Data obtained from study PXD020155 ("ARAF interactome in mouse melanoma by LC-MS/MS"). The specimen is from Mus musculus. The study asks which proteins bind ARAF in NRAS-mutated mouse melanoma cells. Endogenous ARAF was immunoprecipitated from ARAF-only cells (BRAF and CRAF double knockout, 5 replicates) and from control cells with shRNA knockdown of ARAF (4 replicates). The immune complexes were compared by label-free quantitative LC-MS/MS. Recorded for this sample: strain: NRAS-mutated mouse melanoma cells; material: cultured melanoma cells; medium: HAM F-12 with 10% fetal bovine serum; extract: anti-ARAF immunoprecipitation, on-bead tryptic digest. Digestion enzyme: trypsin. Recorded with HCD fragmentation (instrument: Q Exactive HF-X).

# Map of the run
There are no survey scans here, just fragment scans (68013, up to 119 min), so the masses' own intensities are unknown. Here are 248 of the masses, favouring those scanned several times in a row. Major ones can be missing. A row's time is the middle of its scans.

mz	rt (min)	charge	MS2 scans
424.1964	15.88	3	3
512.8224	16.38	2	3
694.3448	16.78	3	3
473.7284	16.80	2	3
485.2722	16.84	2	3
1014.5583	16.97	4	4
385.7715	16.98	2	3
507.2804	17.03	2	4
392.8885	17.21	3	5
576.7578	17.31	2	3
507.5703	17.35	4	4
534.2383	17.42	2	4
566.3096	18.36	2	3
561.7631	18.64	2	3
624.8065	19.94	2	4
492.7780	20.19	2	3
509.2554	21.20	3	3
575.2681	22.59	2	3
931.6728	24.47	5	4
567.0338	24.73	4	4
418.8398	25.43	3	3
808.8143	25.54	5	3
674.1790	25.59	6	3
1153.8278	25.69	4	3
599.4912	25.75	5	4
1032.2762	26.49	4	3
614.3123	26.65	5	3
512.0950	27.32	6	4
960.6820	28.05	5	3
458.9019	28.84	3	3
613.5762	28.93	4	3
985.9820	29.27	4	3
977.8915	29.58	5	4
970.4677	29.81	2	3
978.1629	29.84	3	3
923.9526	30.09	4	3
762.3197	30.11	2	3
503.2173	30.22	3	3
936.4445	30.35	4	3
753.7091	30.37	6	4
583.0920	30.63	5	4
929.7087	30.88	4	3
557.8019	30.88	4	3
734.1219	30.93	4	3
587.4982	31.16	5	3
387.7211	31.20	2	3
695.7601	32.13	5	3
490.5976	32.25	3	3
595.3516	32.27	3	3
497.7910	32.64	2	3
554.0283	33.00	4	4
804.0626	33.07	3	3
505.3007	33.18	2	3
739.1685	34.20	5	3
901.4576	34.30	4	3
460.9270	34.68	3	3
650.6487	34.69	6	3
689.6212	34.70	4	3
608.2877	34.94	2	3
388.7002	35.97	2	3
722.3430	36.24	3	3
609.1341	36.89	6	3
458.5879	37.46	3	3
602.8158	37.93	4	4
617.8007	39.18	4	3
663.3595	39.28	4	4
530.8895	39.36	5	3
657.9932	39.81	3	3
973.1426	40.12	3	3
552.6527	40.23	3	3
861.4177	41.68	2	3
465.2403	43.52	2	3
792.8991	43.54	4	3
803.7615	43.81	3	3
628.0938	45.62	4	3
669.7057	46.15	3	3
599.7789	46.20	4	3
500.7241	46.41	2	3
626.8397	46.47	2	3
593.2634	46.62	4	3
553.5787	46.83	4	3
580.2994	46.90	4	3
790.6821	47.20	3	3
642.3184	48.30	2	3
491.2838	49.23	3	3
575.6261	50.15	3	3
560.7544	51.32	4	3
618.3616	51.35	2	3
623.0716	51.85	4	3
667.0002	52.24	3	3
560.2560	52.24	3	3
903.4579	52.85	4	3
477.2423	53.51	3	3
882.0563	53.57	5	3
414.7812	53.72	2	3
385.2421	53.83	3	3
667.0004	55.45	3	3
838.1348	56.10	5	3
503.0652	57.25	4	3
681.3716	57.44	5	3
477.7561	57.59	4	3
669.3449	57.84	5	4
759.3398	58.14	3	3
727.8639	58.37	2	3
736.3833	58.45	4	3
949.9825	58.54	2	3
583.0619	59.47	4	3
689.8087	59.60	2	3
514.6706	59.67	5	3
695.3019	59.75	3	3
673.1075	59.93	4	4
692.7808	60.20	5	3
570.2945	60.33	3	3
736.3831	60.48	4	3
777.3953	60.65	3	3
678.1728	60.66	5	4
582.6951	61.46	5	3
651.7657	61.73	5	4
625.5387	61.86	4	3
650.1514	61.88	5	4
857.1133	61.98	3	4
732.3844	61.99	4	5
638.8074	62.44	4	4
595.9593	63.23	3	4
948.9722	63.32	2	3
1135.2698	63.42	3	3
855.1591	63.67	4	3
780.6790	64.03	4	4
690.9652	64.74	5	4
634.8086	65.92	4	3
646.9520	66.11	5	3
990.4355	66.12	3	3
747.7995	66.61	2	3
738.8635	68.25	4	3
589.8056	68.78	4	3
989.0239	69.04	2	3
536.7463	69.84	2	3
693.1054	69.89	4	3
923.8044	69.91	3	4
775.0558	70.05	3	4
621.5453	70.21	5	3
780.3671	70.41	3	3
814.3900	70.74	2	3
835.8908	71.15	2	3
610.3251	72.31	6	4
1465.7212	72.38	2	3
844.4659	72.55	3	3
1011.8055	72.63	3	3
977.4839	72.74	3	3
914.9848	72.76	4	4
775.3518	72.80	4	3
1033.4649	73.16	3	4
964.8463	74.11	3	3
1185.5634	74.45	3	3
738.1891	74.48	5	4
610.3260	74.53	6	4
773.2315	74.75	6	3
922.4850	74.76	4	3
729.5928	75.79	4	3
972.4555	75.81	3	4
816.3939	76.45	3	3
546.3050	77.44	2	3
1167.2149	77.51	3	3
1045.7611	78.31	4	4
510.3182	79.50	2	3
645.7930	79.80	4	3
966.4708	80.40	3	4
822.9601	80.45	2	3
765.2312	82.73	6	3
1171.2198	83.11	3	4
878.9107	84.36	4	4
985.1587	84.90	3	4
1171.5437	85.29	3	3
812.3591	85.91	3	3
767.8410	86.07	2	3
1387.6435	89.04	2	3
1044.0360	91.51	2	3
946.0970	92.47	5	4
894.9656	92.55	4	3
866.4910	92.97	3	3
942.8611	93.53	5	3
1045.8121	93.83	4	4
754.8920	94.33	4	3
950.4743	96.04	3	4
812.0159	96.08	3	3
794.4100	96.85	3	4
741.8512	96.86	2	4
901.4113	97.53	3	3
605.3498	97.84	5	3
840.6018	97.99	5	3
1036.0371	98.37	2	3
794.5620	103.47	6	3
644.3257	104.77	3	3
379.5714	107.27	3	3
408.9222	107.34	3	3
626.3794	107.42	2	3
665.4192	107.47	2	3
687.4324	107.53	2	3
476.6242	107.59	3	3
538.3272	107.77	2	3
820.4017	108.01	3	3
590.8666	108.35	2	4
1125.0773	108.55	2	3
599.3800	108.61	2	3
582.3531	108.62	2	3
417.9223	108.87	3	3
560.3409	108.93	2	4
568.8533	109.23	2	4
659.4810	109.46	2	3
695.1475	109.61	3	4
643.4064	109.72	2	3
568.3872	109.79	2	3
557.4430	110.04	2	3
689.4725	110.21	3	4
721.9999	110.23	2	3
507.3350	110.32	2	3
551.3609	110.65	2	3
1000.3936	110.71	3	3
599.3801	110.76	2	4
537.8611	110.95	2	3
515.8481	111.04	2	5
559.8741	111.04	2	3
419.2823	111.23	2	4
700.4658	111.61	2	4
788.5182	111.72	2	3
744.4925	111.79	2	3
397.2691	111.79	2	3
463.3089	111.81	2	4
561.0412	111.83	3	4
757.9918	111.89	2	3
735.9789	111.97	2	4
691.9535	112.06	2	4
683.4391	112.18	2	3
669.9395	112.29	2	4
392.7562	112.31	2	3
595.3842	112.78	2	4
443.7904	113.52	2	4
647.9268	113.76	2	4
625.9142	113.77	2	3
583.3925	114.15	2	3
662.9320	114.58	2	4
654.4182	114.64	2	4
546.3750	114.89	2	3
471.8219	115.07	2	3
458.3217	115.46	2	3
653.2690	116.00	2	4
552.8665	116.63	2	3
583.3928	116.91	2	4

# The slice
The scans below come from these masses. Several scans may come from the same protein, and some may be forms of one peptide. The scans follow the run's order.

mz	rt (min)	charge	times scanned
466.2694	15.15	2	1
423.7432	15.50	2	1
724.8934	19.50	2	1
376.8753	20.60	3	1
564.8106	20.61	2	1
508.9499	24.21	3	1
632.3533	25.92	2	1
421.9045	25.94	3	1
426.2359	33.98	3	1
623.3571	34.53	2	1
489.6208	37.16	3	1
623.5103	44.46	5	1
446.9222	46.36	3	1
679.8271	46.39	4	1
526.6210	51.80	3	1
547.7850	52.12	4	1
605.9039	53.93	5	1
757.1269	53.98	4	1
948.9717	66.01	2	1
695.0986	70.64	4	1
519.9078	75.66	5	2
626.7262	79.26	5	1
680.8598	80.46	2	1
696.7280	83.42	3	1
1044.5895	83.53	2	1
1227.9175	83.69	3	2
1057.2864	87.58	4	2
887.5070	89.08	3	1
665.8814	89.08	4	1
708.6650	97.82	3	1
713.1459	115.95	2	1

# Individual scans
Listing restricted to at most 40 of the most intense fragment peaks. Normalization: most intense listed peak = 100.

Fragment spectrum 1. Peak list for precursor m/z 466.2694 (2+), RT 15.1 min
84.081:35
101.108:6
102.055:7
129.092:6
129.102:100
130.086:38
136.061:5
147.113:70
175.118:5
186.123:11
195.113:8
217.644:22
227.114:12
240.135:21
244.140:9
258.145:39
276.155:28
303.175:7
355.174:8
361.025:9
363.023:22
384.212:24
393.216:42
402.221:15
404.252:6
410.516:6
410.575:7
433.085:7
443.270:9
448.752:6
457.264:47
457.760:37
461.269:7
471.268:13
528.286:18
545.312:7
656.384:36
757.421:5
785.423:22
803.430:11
What it could be:
1) SRQVGKEK 98%
Protein: Large ribosomal subunit protein uL24 (Rpl26, P61255)
Interpreted peaks: 147.11 (y1 +K); 276.16 (y2 +E); 404.25 (y3 +K); 461.27 (y4 +G); 244.14 (b2 +SR); 471.27 (b4 +QV); 528.29 (b5 +G); 656.38 (b6 +K); 785.42 (b7 +E); 393.22 (b7++); 129.10 (y1-H2O); 130.09 (y1-NH3); 258.15 (y2-H2O); 227.11 (b2-NH3); 355.17 (b3-NH3); 384.21 (b7-H2O++); 443.27 (a4); 457.26 (precursor-H2O++); 457.76 (precursor-NH3++); 186.12 (internal GK); 84.08 (imm. K-NH3); 101.11 (imm. K); 102.06 (imm. E)

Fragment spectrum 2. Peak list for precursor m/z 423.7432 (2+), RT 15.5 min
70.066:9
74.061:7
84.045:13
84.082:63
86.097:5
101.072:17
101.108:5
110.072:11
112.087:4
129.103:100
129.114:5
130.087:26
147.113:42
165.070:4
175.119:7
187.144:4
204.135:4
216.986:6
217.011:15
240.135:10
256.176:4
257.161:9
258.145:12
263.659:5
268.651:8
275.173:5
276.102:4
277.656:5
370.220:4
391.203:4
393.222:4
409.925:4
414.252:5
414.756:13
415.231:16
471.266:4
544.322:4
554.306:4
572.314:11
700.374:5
What it could be:
1) RVNTTQK 85%
2) another sequence or form 15%
Protein: Large ribosomal subunit protein uL4 (Rpl4, Q9D8E6)
Interpreted peaks: 147.11 (y1 +K); 275.17 (y2 +Q); 256.18 (b2 +RV); 370.22 (b3 +N); 471.27 (b4 +T); 572.31 (b5 +T); 700.37 (b6 +Q); 129.10 (y1-H2O); 130.09 (y1-NH3); 257.16 (y2-H2O); 258.15 (y2-NH3); 554.31 (b5-H2O); 277.66 (b5-H2O++); 129.11 (a1); 544.32 (a5); 415.23 (precursor-NH3++); 74.06 (imm. T); 84.05 (imm. Q-NH3); 84.08 (imm. K-NH3); 101.07 (imm. Q); 101.11 (imm. K); 112.09 (imm. R-NH3)

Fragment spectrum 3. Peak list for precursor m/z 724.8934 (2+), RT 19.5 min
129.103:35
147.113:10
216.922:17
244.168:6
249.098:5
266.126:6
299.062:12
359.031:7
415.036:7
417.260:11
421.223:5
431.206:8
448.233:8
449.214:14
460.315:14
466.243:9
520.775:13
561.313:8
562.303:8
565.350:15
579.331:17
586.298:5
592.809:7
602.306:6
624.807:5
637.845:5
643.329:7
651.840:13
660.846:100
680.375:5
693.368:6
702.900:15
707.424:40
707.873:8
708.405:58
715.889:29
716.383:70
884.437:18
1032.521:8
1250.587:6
What it could be:
1) FIRHQSDRYVK 99%
Protein: Large ribosomal subunit protein eL32 (Rpl32, P62911) (or a close relative)
Interpreted peaks: 147.11 (y1 +K); 565.35 (y4 +RYV); 680.38 (y5 +D); 448.23 (y7++ +QS); 1032.52 (y8 +H); 417.26 (b3 +FIR); 884.44 (b7); 520.78 (b8++ +R); 602.31 (b9++ +Y); 651.84 (b10++ +V); 129.10 (y1-H2O); 586.30 (y9-NH3++); 643.33 (b10-NH3++); 715.89 (precursor-H2O++); 716.38 (precursor-NH3++)

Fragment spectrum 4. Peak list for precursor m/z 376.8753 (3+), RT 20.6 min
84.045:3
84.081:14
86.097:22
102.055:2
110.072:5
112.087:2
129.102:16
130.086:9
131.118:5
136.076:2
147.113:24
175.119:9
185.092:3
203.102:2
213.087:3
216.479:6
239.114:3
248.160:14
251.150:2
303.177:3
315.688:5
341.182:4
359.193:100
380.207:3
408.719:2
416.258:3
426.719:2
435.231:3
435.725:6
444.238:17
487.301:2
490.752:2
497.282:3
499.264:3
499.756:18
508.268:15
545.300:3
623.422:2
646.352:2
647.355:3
What it could be:
1) LQQEGERIR 98%
Protein: Transcription initiation factor TFIID subunit 6 (Taf6, Q62311)
Interpreted peaks: 175.12 (y1 +R); 315.69 (y5++); 380.21 (y6++ +E); 444.24 (y7++ +Q); 508.27 (y8++ +Q); 435.23 (y7-H2O++); 435.73 (y7-NH3++); 499.26 (y8-H2O++); 499.76 (y8-NH3++); 84.05 (imm. E-H2O); 86.10 (imm. L/I); 102.06 (imm. E); 112.09 (imm. R-NH3)

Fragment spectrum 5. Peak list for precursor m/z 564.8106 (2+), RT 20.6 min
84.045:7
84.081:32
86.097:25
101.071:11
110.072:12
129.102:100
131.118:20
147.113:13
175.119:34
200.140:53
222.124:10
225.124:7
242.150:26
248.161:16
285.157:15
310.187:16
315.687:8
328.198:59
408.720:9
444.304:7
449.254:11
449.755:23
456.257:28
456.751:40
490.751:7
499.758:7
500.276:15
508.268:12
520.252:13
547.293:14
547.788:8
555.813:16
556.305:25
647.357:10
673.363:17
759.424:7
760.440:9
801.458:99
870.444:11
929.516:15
Same neutral mass as scan 4, at another charge and at about the same time. Shared peaks include scan 4's y1, y5++ and y8++.
What it could be:
1) LQQEGERIR 99%
Protein: Transcription initiation factor TFIID subunit 6 (Taf6, Q62311)
Interpreted peaks: 175.12 (y1 +R); 444.30 (y3 +RI); 315.69 (y5++ +GE); 508.27 (y8++ +QQE); 242.15 (b2 +LQ); 870.44 (y7-NH3); 499.76 (y8-NH3++); 225.12 (b2-NH3); 456.26 (internal GERI); 84.05 (imm. E-H2O); 86.10 (imm. L/I); 101.07 (imm. Q)

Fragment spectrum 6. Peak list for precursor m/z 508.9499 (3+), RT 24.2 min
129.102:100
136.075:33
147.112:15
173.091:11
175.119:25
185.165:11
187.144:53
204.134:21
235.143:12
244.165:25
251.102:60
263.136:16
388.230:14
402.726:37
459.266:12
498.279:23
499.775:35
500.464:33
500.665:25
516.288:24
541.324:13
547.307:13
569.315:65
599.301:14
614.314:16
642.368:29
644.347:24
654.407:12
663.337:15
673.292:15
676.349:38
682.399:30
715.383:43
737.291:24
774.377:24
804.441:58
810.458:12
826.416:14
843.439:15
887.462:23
What it could be:
1) ARAQAALQAQQVNR 99%
Protein: Transcription initiation factor TFIID subunit 6 (Taf6, Q62311)
Interpreted peaks: 175.12 (y1 +R); 388.23 (y3 +VN); 516.29 (y4 +Q); 644.35 (y5 +Q); 715.38 (y6 +A); 843.44 (y7 +Q); 498.28 (b5); 569.32 (b6 +A); 682.40 (b7 +L); 810.46 (b8 +Q); 826.42 (y7-NH3); 541.32 (a6); 654.41 (a7)

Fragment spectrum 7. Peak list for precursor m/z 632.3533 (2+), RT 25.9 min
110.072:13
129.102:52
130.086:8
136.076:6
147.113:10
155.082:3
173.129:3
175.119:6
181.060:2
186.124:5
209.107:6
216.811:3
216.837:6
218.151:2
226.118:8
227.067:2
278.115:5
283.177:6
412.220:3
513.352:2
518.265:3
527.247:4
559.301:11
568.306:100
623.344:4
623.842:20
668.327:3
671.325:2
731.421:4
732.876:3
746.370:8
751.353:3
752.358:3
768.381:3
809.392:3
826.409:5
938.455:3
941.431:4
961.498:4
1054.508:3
What it could be:
1) YNVRSMPIRK 99%
Protein: Large ribosomal subunit protein uL24 (Rpl26, P61255)
Interpreted peaks: 147.11 (y1 +K); 513.35 (y4 +PIR); 731.42 (y6 +SM); 278.12 (b2 +YN); 751.35 (b6); 961.50 (b8 +PI); 559.30 (b9++ +R); 129.10 (y1-H2O); 130.09 (y1-NH3); 623.34 (precursor-H2O++); 623.84 (precursor-NH3++); 136.08 (imm. Y)

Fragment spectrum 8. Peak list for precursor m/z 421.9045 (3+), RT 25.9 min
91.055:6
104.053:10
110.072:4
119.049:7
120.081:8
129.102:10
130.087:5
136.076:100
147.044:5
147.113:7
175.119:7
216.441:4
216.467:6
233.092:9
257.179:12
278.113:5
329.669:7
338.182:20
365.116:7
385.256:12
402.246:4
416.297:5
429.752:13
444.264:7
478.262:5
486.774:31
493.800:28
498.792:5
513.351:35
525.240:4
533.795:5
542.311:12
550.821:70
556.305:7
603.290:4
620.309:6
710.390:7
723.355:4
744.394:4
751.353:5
The same neutral mass as scan 7, at another charge and at about the same time. Recurring here: scan 7's b2, b6, y1 and y4.
What it could be:
1) YNVRSMPIRK 99%
Protein: Large ribosomal subunit protein uL24 (Rpl26, P61255)
Interpreted peaks: 147.11 (y1 +K); 416.30 (y3 +IR); 513.35 (y4 +P); 257.18 (y4++); 444.26 (y7++ +RSM); 493.80 (y8++ +V); 550.82 (y9++ +N); 278.11 (b2 +YN); 620.31 (b5 +VRS); 751.35 (b6 +M); 129.10 (y1-H2O); 130.09 (y1-NH3); 542.31 (y9-NH3++); 603.29 (b5-NH3); 723.36 (a6); 104.05 (imm. M); 136.08 (imm. Y)

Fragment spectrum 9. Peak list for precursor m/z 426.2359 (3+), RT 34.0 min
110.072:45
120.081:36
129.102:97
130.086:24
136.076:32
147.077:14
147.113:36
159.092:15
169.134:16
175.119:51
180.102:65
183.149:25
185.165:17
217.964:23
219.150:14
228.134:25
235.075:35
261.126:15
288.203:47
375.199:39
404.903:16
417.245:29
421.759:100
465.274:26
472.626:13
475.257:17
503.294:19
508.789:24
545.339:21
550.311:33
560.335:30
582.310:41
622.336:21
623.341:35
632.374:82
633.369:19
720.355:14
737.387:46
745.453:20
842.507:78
What it could be:
1) IM[Oxidation]SSPLSKELR 99%
Protein: Large ribosomal subunit protein uL24 (Rpl26, P61255)
Interpreted peaks: 175.12 (y1 +R); 288.20 (y2 +L); 417.25 (y3 +E); 545.34 (y4 +K); 632.37 (y5 +S); 745.45 (y6 +L); 842.51 (y7 +P); 421.76 (y7++); 465.27 (y8++ +S); 508.79 (y9++ +S); 582.31 (y10++ +M[Oxidation]); 261.13 (b2 +IM[Oxidation]); 550.31 (y10-CH4SO++); 404.90 (precursor-CH4SO+++)

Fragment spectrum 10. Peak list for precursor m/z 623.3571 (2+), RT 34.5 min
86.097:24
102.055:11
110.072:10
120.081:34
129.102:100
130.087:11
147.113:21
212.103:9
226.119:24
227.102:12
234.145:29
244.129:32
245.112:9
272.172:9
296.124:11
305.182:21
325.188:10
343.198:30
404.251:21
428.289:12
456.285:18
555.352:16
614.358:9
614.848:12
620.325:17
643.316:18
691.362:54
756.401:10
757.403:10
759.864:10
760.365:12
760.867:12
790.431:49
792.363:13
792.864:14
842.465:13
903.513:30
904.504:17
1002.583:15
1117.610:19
What it could be:
1) KDVLVATDVASK 99%
Protein: Probable ATP-dependent RNA helicase DDX41 (Ddx41, Q91VN6)
Interpreted peaks: 147.11 (y1 +K); 234.15 (y2 +S); 305.18 (y3 +A); 404.25 (y4 +V); 620.33 (y6 +TD); 691.36 (y7 +A); 790.43 (y8 +V); 903.51 (y9 +L); 1002.58 (y10 +V); 1117.61 (y11 +D); 244.13 (b2 +KD); 343.20 (b3 +V); 456.29 (b4 +L); 555.35 (b5 +V); 842.47 (b8 +ATD); 129.10 (y1-H2O); 130.09 (y1-NH3); 226.12 (b2-H2O); 227.10 (b2-NH3); 325.19 (b3-H2O); 428.29 (a4); 614.85 (precursor-NH3++); 86.10 (imm. L/I)

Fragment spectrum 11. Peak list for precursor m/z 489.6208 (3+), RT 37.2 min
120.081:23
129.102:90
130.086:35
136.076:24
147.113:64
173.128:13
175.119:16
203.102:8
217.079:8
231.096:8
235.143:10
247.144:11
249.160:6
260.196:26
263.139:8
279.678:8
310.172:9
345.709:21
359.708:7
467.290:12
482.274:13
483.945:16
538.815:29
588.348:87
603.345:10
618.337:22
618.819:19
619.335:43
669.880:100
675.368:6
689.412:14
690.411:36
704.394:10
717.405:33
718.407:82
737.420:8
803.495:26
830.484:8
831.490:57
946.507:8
What it could be:
1) KYVIYIERVQR 99%
Protein: Large ribosomal subunit protein uL24 (Rpl26, P61255)
Interpreted peaks: 175.12 (y1 +R); 279.68 (y4++ +RVQ); 482.27 (y7++ +YIE); 538.82 (y8++ +I); 588.35 (y9++ +V); 669.88 (y10++ +Y); 946.51 (y7-NH3); 483.95 (precursor-NH3+++); 136.08 (imm. Y)

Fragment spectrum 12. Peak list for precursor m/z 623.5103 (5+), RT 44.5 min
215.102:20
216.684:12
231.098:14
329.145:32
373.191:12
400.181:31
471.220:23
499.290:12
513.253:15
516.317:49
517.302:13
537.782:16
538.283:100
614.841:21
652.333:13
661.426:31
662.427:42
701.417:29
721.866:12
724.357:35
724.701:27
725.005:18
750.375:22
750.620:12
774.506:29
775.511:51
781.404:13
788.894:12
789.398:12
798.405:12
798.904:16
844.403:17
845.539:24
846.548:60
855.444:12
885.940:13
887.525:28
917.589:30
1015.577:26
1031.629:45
What it could be:
1) NNRQPYAVSELAGHQTSAESWGTGRAVAR 60%
2) another sequence or form 40%
Protein: Large ribosomal subunit protein uL4 (Rpl4, Q9D8E6), if the peptide is right
Interpreted peaks: 788.89 (y15++); 885.94 (y17++ +GH); 652.33 (y19+++ +LA); 724.36 (y21+++ +SE); 513.25 (b4); 844.40 (b7 +PYA); 789.40 (y15++ isotope)

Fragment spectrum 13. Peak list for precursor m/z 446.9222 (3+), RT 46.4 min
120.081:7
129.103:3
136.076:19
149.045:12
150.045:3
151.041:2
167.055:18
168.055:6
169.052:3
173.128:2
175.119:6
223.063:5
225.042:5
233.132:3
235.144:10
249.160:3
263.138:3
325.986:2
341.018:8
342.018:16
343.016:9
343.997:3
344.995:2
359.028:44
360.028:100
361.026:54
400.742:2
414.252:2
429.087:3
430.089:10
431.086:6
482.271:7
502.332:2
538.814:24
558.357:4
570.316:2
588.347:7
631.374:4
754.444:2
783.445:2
Compared with scan 11, the neutral mass is about 128.10 Da lighter. The peaks in common include scan 11's y1, y7++, y8++ and y9++.
What it could be:
1) YVIYIERVQR 99%
Protein: Large ribosomal subunit protein uL24 (Rpl26, P61255)
Interpreted peaks: 175.12 (y1 +R); 400.74 (y6++); 482.27 (y7++ +Y); 538.81 (y8++ +I); 588.35 (y9++ +V); 263.14 (b2 +YV); 783.45 (y6-NH3); 235.14 (a2); 136.08 (imm. Y)

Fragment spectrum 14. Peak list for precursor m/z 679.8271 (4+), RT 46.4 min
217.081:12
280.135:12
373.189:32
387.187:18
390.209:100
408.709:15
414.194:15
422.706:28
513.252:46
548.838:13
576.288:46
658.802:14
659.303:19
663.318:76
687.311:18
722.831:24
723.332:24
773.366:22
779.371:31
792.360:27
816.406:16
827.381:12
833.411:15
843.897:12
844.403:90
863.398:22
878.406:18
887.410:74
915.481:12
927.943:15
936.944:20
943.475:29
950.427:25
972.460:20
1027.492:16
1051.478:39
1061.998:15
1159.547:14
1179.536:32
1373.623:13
What it could be:
1) NNRQPYAVSELAGHQTSAESWGTGR 99%
Protein: Large ribosomal subunit protein uL4 (Rpl4, Q9D8E6)
Interpreted peaks: 390.21 (y4); 576.29 (y5 +W); 663.32 (y6 +S); 792.36 (y7 +E); 863.40 (y8 +A); 950.43 (y9 +S); 1051.48 (y10 +T); 1179.54 (y11 +Q); 658.80 (y12++ +H); 1373.62 (y13 +G); 687.31 (y13++); 722.83 (y14++ +A); 779.37 (y15++ +L); 843.90 (y16++ +E); 887.41 (y17++ +S); 936.94 (y18++ +V); 972.46 (y19++ +A); 513.25 (b4); 773.37 (b6 +PY); 387.19 (b6++); 844.40 (b7 +A); 422.71 (b7++); 943.48 (b8 +V); 1159.55 (b10 +SE); 833.41 (b15++); 1027.49 (b19++); 280.14 (y5-NH3++); 878.41 (y17-H2O++); 927.94 (y18-H2O++); 827.38 (b7-NH3); 414.19 (b7-NH3++); 1062.00 (b20-H2O++); 816.41 (a7); 915.48 (a8); 217.08 (internal SE); 659.30 (y12++ isotope); 723.33 (y14++ isotope)

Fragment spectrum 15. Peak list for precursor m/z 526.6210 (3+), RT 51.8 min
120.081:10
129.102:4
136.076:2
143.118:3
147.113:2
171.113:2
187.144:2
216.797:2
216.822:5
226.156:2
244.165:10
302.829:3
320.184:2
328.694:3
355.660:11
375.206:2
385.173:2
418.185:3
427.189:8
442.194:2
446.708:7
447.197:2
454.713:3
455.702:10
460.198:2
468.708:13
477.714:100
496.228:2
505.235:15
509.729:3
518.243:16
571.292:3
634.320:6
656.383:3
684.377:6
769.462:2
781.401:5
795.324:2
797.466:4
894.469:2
What it could be:
1) GQRQTLLFSATMPK 99%
Protein: Probable ATP-dependent RNA helicase DDX41 (Ddx41, Q91VN6)
Interpreted peaks: 147.11 (y1 +K); 244.17 (y2 +P); 375.21 (y3 +M); 634.32 (y6 +SAT); 781.40 (y7 +F); 894.47 (y8 +L); 571.29 (b5); 684.38 (b6 +L); 797.47 (b7 +L); 129.10 (y1-H2O); 226.16 (y2-H2O); 656.38 (a6); 769.46 (a7); 120.08 (imm. F)

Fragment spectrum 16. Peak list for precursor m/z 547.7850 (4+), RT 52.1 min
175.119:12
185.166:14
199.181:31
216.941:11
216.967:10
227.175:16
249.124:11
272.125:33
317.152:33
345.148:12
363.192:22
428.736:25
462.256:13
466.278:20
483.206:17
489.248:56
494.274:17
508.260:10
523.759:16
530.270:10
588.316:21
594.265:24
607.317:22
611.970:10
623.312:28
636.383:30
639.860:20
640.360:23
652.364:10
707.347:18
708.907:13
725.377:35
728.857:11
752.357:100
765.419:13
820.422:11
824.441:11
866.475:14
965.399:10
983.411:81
What it could be:
1) LLEHVEMHGLYTEGLYRK 90%
Protein: Unconventional myosin-IXb (Myo9b, Q9QY06)
Interpreted peaks: 466.28 (y3 +YRK); 636.38 (y5 +GL); 866.48 (y7 +TE); 227.18 (b2 +LL); 523.76 (b9++); 199.18 (a2)

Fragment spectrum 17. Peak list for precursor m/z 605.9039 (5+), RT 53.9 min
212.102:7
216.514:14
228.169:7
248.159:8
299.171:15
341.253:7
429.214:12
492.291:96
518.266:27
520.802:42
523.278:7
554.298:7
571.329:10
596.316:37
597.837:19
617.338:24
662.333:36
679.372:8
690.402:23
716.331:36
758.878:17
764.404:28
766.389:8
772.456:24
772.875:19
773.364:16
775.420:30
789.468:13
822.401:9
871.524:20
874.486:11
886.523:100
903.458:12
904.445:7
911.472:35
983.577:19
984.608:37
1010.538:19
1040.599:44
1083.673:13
What it could be:
1) HGATHVFASKESEITDEDIDGILERGAK 60%
2) another sequence or form 40%
Protein: SWI/SNF-related matrix-associated actin-dependent regulator of chromatin subfamily A member 5 (Smarca5, Q91ZW3), if the peptide is right
Interpreted peaks: 766.39 (y14++)
Probably co-isolated: KVIVGGVDLLAK (2+), giving 228.17 (b2); 341.25 (b3); 772.46 (y8); 871.52 (y9); 984.61 (y10); 1083.67 (y11)

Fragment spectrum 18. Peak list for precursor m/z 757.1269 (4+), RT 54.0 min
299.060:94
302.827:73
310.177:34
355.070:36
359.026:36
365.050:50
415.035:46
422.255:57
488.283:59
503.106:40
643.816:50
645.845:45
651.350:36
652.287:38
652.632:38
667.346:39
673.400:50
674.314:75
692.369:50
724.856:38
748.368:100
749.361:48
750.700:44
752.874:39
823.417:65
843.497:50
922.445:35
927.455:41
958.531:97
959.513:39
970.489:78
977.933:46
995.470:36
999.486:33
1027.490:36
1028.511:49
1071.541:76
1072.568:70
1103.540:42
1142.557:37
What it could be:
1) HGATHVFASKESEITDEDIDGILERGAK 60%
2) another sequence or form 40%
Protein: SWI/SNF-related matrix-associated actin-dependent regulator of chromatin subfamily A member 5 (Smarca5, Q91ZW3), if the peptide is right
Interpreted peaks: 673.40 (y6); 843.50 (y8 +GI); 422.26 (y8++); 958.53 (y9 +D); 995.47 (y18++); 977.93 (b18++); 652.29 (b18+++); 922.45 (y17-NH3++); 752.87 (precursor-NH3++++)

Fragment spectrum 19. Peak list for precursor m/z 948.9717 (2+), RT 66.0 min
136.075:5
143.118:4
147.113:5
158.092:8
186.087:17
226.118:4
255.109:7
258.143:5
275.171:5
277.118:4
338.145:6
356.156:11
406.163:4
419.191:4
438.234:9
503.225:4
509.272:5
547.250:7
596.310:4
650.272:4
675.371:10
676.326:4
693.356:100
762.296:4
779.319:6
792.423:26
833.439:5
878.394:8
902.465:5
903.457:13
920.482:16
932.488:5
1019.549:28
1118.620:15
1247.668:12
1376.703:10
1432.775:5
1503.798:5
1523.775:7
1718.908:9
What it could be:
1) NASTFEEVVQVPSAYQK 99%
Protein: Src substrate cortactin (Cttn, Q60598)
Interpreted peaks: 147.11 (y1 +K); 275.17 (y2 +Q); 438.23 (y3 +Y); 509.27 (y4 +A); 693.36 (y6 +PS); 792.42 (y7 +V); 920.48 (y8 +Q); 1019.55 (y9 +V); 1118.62 (y10 +V); 1247.67 (y11 +E); 1376.70 (y12 +E); 1523.78 (y13 +F); 186.09 (b2 +NA); 650.27 (b6); 779.32 (b7 +E); 878.39 (b8 +V); 258.14 (y2-NH3); 676.33 (y6-NH3); 902.47 (y8-H2O); 903.46 (y8-NH3); 255.11 (b3-H2O); 356.16 (b4-H2O); 503.23 (b5-H2O); 762.30 (b7-NH3); 158.09 (a2); 277.12 (internal FE); 406.16 (internal FEE); 419.19 (internal PSAY); 547.25 (internal PSAYQ); 136.08 (imm. Y)

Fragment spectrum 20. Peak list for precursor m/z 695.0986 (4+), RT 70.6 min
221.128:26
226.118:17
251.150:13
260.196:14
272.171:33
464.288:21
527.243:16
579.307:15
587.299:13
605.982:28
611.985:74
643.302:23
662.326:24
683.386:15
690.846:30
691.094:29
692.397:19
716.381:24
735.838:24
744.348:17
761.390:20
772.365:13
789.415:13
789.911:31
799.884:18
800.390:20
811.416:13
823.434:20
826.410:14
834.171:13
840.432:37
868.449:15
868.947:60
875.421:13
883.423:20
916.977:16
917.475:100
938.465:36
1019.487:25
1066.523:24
What it could be:
1) NDRYIVNGSHEANKLQDMLDGFIK 99%
Protein: Eukaryotic translation initiation factor 5 (Eif5, P59325)
Interpreted peaks: 260.20 (y2 +IK); 464.29 (y4 +GF); 579.31 (y5 +D); 692.40 (y6 +L); 823.43 (y7 +M); 938.47 (y8 +D); 1066.52 (y9 +Q); 811.42 (y14++); 662.33 (b5); 761.39 (b6 +V); 1019.49 (b9 +NGS); 643.30 (b11++ +HE); 735.84 (b13++ +AN); 799.88 (b14++ +K); 690.85 (precursor-NH3++++); 691.09 (precursor-NH3++++ isotope); 800.39 (b14++ isotope)

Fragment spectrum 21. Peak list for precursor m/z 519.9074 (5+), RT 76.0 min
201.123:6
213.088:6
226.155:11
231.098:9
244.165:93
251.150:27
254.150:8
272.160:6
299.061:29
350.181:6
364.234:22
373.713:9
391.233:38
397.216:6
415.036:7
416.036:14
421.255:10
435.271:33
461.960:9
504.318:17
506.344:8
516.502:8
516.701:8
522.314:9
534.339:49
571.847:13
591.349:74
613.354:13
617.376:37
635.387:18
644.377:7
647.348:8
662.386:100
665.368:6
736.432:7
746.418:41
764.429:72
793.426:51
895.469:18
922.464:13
What it could be: no peptide assigned
Some peaks fit a peptide that may have been co-isolated: IHLAVTEMASLFPK (3+), giving 244.17 (y2); 251.15 (b2); 364.23 (b3); 391.23 (y3); 435.27 (b4); 504.32 (y4); 534.34 (b5); 591.35 (y5); 635.39 (b6); 662.39 (y6); 764.43 (b7); 793.43 (y7); 895.47 (b8); 922.46 (y8)

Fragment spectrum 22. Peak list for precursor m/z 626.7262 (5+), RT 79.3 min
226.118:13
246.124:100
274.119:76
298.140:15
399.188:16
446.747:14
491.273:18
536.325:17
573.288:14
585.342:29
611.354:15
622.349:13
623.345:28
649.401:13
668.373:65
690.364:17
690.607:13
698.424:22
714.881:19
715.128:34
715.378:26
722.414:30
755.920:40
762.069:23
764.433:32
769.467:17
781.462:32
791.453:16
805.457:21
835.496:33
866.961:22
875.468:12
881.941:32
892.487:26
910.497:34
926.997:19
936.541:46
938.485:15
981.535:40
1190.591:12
What it could be:
1) SWVDEKTPWTTRYGSIAGLAELGHDVIK 90%
Protein: Transcription initiation factor TFIID subunit 6 (Taf6, Q62311)
Interpreted peaks: 611.35 (y5); 668.37 (y6 +G); 781.46 (y7 +L); 910.50 (y8 +E); 981.54 (y9 +A); 491.27 (y9++); 762.07 (y21+++); 274.12 (b2 +SW); 764.43 (y7-NH3); 892.49 (y8-H2O); 446.75 (y8-H2O++); 246.12 (a2)

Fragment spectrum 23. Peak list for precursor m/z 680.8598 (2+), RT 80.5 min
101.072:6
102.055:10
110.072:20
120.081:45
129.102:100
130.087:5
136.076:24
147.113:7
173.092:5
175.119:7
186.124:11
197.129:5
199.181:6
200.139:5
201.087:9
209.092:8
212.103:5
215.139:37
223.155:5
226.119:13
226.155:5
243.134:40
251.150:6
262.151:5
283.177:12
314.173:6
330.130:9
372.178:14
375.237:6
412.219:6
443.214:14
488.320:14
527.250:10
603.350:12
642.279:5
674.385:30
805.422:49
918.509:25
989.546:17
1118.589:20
What it could be:
1) LEEALMADILSR 99%
Protein: Methyl-CpG-binding domain protein 2 (Mbd2, Q9Z2E1)
Interpreted peaks: 175.12 (y1 +R); 262.15 (y2 +S); 375.24 (y3 +L); 488.32 (y4 +I); 603.35 (y5 +D); 674.39 (y6 +A); 805.42 (y7 +M); 918.51 (y8 +L); 989.55 (y9 +A); 1118.59 (y10 +E); 243.13 (b2 +LE); 372.18 (b3 +E); 443.21 (b4 +A); 215.14 (a2); 173.09 (internal EA-CO); 201.09 (internal EA); 314.17 (internal EAL); 330.13 (internal EEA); 102.06 (imm. E)

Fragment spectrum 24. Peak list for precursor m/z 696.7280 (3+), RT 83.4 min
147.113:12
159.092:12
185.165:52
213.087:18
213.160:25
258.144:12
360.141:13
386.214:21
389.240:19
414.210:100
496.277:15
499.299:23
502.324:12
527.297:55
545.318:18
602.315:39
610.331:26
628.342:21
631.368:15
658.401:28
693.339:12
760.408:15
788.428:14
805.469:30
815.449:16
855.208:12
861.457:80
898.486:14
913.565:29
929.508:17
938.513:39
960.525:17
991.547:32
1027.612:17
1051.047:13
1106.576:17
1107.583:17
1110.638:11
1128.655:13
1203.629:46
What it could be:
1) VLFVRNLANTVTEEILEK 99%
Protein: Heterogeneous nuclear ribonucleoprotein Q (Syncrip, Q7TMK9)
Interpreted peaks: 147.11 (y1 +K); 389.24 (y3 +LE); 502.32 (y4 +I); 631.37 (y5 +E); 760.41 (y6 +E); 861.46 (y7 +T); 960.53 (y8 +V); 815.45 (y14++); 938.51 (y16++ +FV); 213.16 (b2 +VL); 913.57 (b8); 1027.61 (b9 +N); 1128.66 (b10 +T); 258.14 (y2-H2O); 929.51 (y16-H2O++); 1110.64 (b10-H2O); 185.17 (a2); 360.14 (internal TEE)

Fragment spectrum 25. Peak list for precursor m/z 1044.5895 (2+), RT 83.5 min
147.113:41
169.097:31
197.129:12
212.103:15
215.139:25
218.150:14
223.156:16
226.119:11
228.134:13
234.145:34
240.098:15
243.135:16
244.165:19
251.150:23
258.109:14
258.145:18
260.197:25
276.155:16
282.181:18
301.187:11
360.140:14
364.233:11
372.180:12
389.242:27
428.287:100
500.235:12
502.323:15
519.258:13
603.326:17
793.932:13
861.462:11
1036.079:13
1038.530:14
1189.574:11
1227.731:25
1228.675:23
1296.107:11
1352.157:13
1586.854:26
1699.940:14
Same neutral mass as scan 24, in a different charge state and at about the same time. The peaks in common include that scan's y1, y3, y4 and y7.
What it could be:
1) VLFVRNLANTVTEEILEK 90%
Protein: Heterogeneous nuclear ribonucleoprotein Q (Syncrip, Q7TMK9)
Interpreted peaks: 147.11 (y1 +K); 276.16 (y2 +E); 389.24 (y3 +L); 502.32 (y4 +I); 861.46 (y7 +TEE); 1227.73 (b11); 1586.85 (b14 +TEE); 793.93 (b14++); 1699.94 (b15 +I); 258.15 (y2-H2O); 1036.08 (precursor-NH3++); 360.14 (internal TEE); 372.18 (internal EEI)

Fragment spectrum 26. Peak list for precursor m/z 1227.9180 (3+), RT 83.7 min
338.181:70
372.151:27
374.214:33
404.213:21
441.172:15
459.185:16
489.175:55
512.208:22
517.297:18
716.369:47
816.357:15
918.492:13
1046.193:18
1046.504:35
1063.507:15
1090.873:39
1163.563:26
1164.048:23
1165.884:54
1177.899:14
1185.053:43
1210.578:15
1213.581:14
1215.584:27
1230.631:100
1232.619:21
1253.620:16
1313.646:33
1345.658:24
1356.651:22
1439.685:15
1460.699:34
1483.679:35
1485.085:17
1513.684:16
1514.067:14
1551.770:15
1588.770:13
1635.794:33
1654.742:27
What it could be:
1) ADLMDRLQAALDNEAGGRPAMEPGNGSLDLGGDAAGR 60%
2) another sequence or form 40%
Protein: Heterogeneous nuclear ribonucleoprotein U (Hnrnpu, Q8VEK3), if the peptide is right
Interpreted peaks: 374.21 (y4); 716.37 (y8); 1356.65 (y15); 1063.51 (y23++); 1185.05 (y25++ +NE); 1313.65 (b12); 1163.56 (b22++); 1483.68 (b29++); 1654.74 (b33++); 1588.77 (b32-NH3++); 372.15 (internal NEAG)

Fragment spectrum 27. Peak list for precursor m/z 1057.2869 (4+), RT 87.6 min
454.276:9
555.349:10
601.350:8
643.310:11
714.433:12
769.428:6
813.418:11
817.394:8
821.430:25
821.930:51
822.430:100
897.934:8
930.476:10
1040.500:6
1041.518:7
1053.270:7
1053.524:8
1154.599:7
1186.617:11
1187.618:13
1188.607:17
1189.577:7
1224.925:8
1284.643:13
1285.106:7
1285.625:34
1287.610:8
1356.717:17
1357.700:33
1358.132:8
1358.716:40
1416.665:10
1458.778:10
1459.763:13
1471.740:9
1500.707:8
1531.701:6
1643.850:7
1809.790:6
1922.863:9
What it could be:
1) KDVLVATDVASKGLDFPAIQHVINYDMPEEIENYVHR 60%
2) another sequence or form 40%
Protein: Probable ATP-dependent RNA helicase DDX41 (Ddx41, Q91VN6), if the peptide is right
Interpreted peaks: 817.39 (y6); 930.48 (y7 +I); 1285.63 (y10 +PEE); 643.31 (y10++); 1416.67 (y11 +M); 555.35 (b5); 1041.52 (y8-H2O); 821.93 (b16-NH3++); 822.43 (b16-NH3++ isotope)

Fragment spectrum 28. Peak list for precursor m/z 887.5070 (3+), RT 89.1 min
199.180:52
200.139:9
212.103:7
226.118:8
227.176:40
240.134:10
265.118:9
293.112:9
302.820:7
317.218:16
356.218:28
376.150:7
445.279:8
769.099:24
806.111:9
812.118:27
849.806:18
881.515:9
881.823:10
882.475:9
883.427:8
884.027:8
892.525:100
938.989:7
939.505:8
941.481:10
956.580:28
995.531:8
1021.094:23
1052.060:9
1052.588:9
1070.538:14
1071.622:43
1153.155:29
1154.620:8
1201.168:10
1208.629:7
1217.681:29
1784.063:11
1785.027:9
What it could be:
1) LLEYTEKPLYQNLRDILLQGLK 99%
Protein: Serine/threonine-protein kinase VRK1 (Vrk1, Q80X41)
Interpreted peaks: 317.22 (y3 +GLK); 445.28 (y4 +Q); 1784.06 (y15); 892.53 (y15++); 956.58 (y16++ +K); 1021.09 (y17++ +E); 1071.62 (y18++ +T); 1153.16 (y19++ +Y); 769.10 (y19+++); 1217.68 (y20++ +E); 812.12 (y20+++); 227.18 (b2 +LL); 356.22 (b3 +E); 938.99 (b15++); 995.53 (b16++ +I); 1052.06 (b17++ +L); 1201.17 (b20++ +LQG); 884.03 (y15-NH3++); 199.18 (a2); 881.52 (precursor-H2O+++); 881.82 (precursor-NH3+++); 265.12 (internal YT); 293.11 (internal EY)

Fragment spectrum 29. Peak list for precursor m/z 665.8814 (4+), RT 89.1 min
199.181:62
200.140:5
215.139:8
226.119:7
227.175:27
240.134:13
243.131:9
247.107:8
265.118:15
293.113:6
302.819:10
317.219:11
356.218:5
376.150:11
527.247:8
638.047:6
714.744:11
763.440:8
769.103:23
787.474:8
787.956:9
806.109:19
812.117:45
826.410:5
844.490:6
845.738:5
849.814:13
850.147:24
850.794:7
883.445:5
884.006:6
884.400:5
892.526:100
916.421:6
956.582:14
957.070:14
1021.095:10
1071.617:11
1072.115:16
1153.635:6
The same neutral mass as scan 28, at another charge and at about the same time. The peaks in common include that scan's b3, y3, y15++, y16++, y17++, y18++, y19+++ and y20+++.
What it could be:
1) LLEYTEKPLYQNLRDILLQGLK 90%
Protein: Serine/threonine-protein kinase VRK1 (Vrk1, Q80X41)
Interpreted peaks: 317.22 (y3 +GLK); 892.53 (y15++); 956.58 (y16++ +K); 638.05 (y16+++); 1021.10 (y17++ +E); 1071.62 (y18++ +T); 714.74 (y18+++); 769.10 (y19+++ +Y); 812.12 (y20+++ +E); 849.81 (y21+++ +L); 227.18 (b2 +LL); 356.22 (b3 +E); 884.01 (y15-NH3++); 199.18 (a2); 247.11 (internal YT-H2O); 265.12 (internal YT); 293.11 (internal EY); 850.15 (y21+++ isotope); 1072.12 (y18++ isotope)

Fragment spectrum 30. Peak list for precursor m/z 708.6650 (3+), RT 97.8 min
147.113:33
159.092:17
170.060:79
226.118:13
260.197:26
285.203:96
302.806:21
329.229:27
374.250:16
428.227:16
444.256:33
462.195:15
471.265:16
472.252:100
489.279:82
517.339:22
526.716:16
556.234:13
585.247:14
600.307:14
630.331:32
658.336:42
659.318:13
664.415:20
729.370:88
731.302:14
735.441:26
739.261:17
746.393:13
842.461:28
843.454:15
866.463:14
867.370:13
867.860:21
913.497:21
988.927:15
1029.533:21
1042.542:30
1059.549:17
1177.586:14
What it could be: no peptide assigned

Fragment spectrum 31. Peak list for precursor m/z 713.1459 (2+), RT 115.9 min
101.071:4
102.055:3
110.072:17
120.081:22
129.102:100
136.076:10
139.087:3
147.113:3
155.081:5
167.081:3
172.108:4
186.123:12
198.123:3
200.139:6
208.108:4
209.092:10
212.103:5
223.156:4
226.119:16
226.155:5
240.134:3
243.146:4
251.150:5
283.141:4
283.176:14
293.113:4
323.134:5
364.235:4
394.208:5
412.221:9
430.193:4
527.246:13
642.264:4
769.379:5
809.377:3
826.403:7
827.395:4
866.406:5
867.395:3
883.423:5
What it could be: unknown

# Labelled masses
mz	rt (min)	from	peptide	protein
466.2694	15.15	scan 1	SRQVGKEK	Rpl26
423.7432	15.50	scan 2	RVNTTQK	Rpl4
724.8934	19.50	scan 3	FIRHQSDRYVK	Rpl32 (or a close relative)
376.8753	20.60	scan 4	LQQEGERIR	Taf6
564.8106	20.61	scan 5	LQQEGERIR	Taf6
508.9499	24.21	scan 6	ARAQAALQAQQVNR	Taf6
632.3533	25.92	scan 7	YNVRSMPIRK	Rpl26
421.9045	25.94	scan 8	YNVRSMPIRK	Rpl26
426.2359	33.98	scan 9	IM[Oxidation]SSPLSKELR	Rpl26
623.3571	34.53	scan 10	KDVLVATDVASK	Ddx41
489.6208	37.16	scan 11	KYVIYIERVQR	Rpl26
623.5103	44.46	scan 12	NNRQPYAVSELAGHQTSAESWGTGRAVAR (uncertain)	Rpl4, if the peptide is right
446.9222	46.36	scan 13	YVIYIERVQR	Rpl26
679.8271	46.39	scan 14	NNRQPYAVSELAGHQTSAESWGTGR	Rpl4
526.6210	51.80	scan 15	GQRQTLLFSATMPK	Ddx41
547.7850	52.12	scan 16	LLEHVEMHGLYTEGLYRK	Myo9b
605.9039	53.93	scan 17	HGATHVFASKESEITDEDIDGILERGAK (uncertain)	Smarca5, if the peptide is right
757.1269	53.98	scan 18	HGATHVFASKESEITDEDIDGILERGAK (uncertain)	Smarca5, if the peptide is right
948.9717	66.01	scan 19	NASTFEEVVQVPSAYQK	Cttn
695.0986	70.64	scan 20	NDRYIVNGSHEANKLQDMLDGFIK	Eif5
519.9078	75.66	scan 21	unknown	-
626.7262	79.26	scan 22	SWVDEKTPWTTRYGSIAGLAELGHDVIK	Taf6
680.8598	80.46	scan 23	LEEALMADILSR	Mbd2
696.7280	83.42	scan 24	VLFVRNLANTVTEEILEK	Syncrip
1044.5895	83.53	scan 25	VLFVRNLANTVTEEILEK	Syncrip
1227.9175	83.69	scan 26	ADLMDRLQAALDNEAGGRPAMEPGNGSLDLGGDAAGR (uncertain)	Hnrnpu, if the peptide is right
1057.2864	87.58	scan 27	KDVLVATDVASKGLDFPAIQHVINYDMPEEIENYVHR (uncertain)	Ddx41, if the peptide is right
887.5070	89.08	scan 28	LLEYTEKPLYQNLRDILLQGLK	Vrk1
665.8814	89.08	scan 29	LLEYTEKPLYQNLRDILLQGLK	Vrk1
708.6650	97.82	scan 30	unknown	-
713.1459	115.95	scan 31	unknown	-

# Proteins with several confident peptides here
- Scans 1, 7, 8, 9, 11 and 13: 5 peptides of Large ribosomal subunit protein uL24 (Rpl26, P61255). These scans cover residues 29-39, 42-51, 77-87 and 125-132 of its 145 residues.
- Scans 2 and 14: 2 peptides of Large ribosomal subunit protein uL4 (Rpl4, Q9D8E6). These scans cover residues 47-71 and 114-120 of its 419 residues. Scan 12 may belong here too.
- Scans 4, 5, 6 and 22: 3 peptides of Transcription initiation factor TFIID subunit 6 (Taf6, Q62311). These scans cover residues 362-389, 396-404 and 466-479 of its 678 residues.
- Scans 10 and 15: 2 peptides of Probable ATP-dependent RNA helicase DDX41 (Ddx41, Q91VN6). These scans cover residues 367-380 and 483-494 of its 622 residues. Scan 27 may belong here too.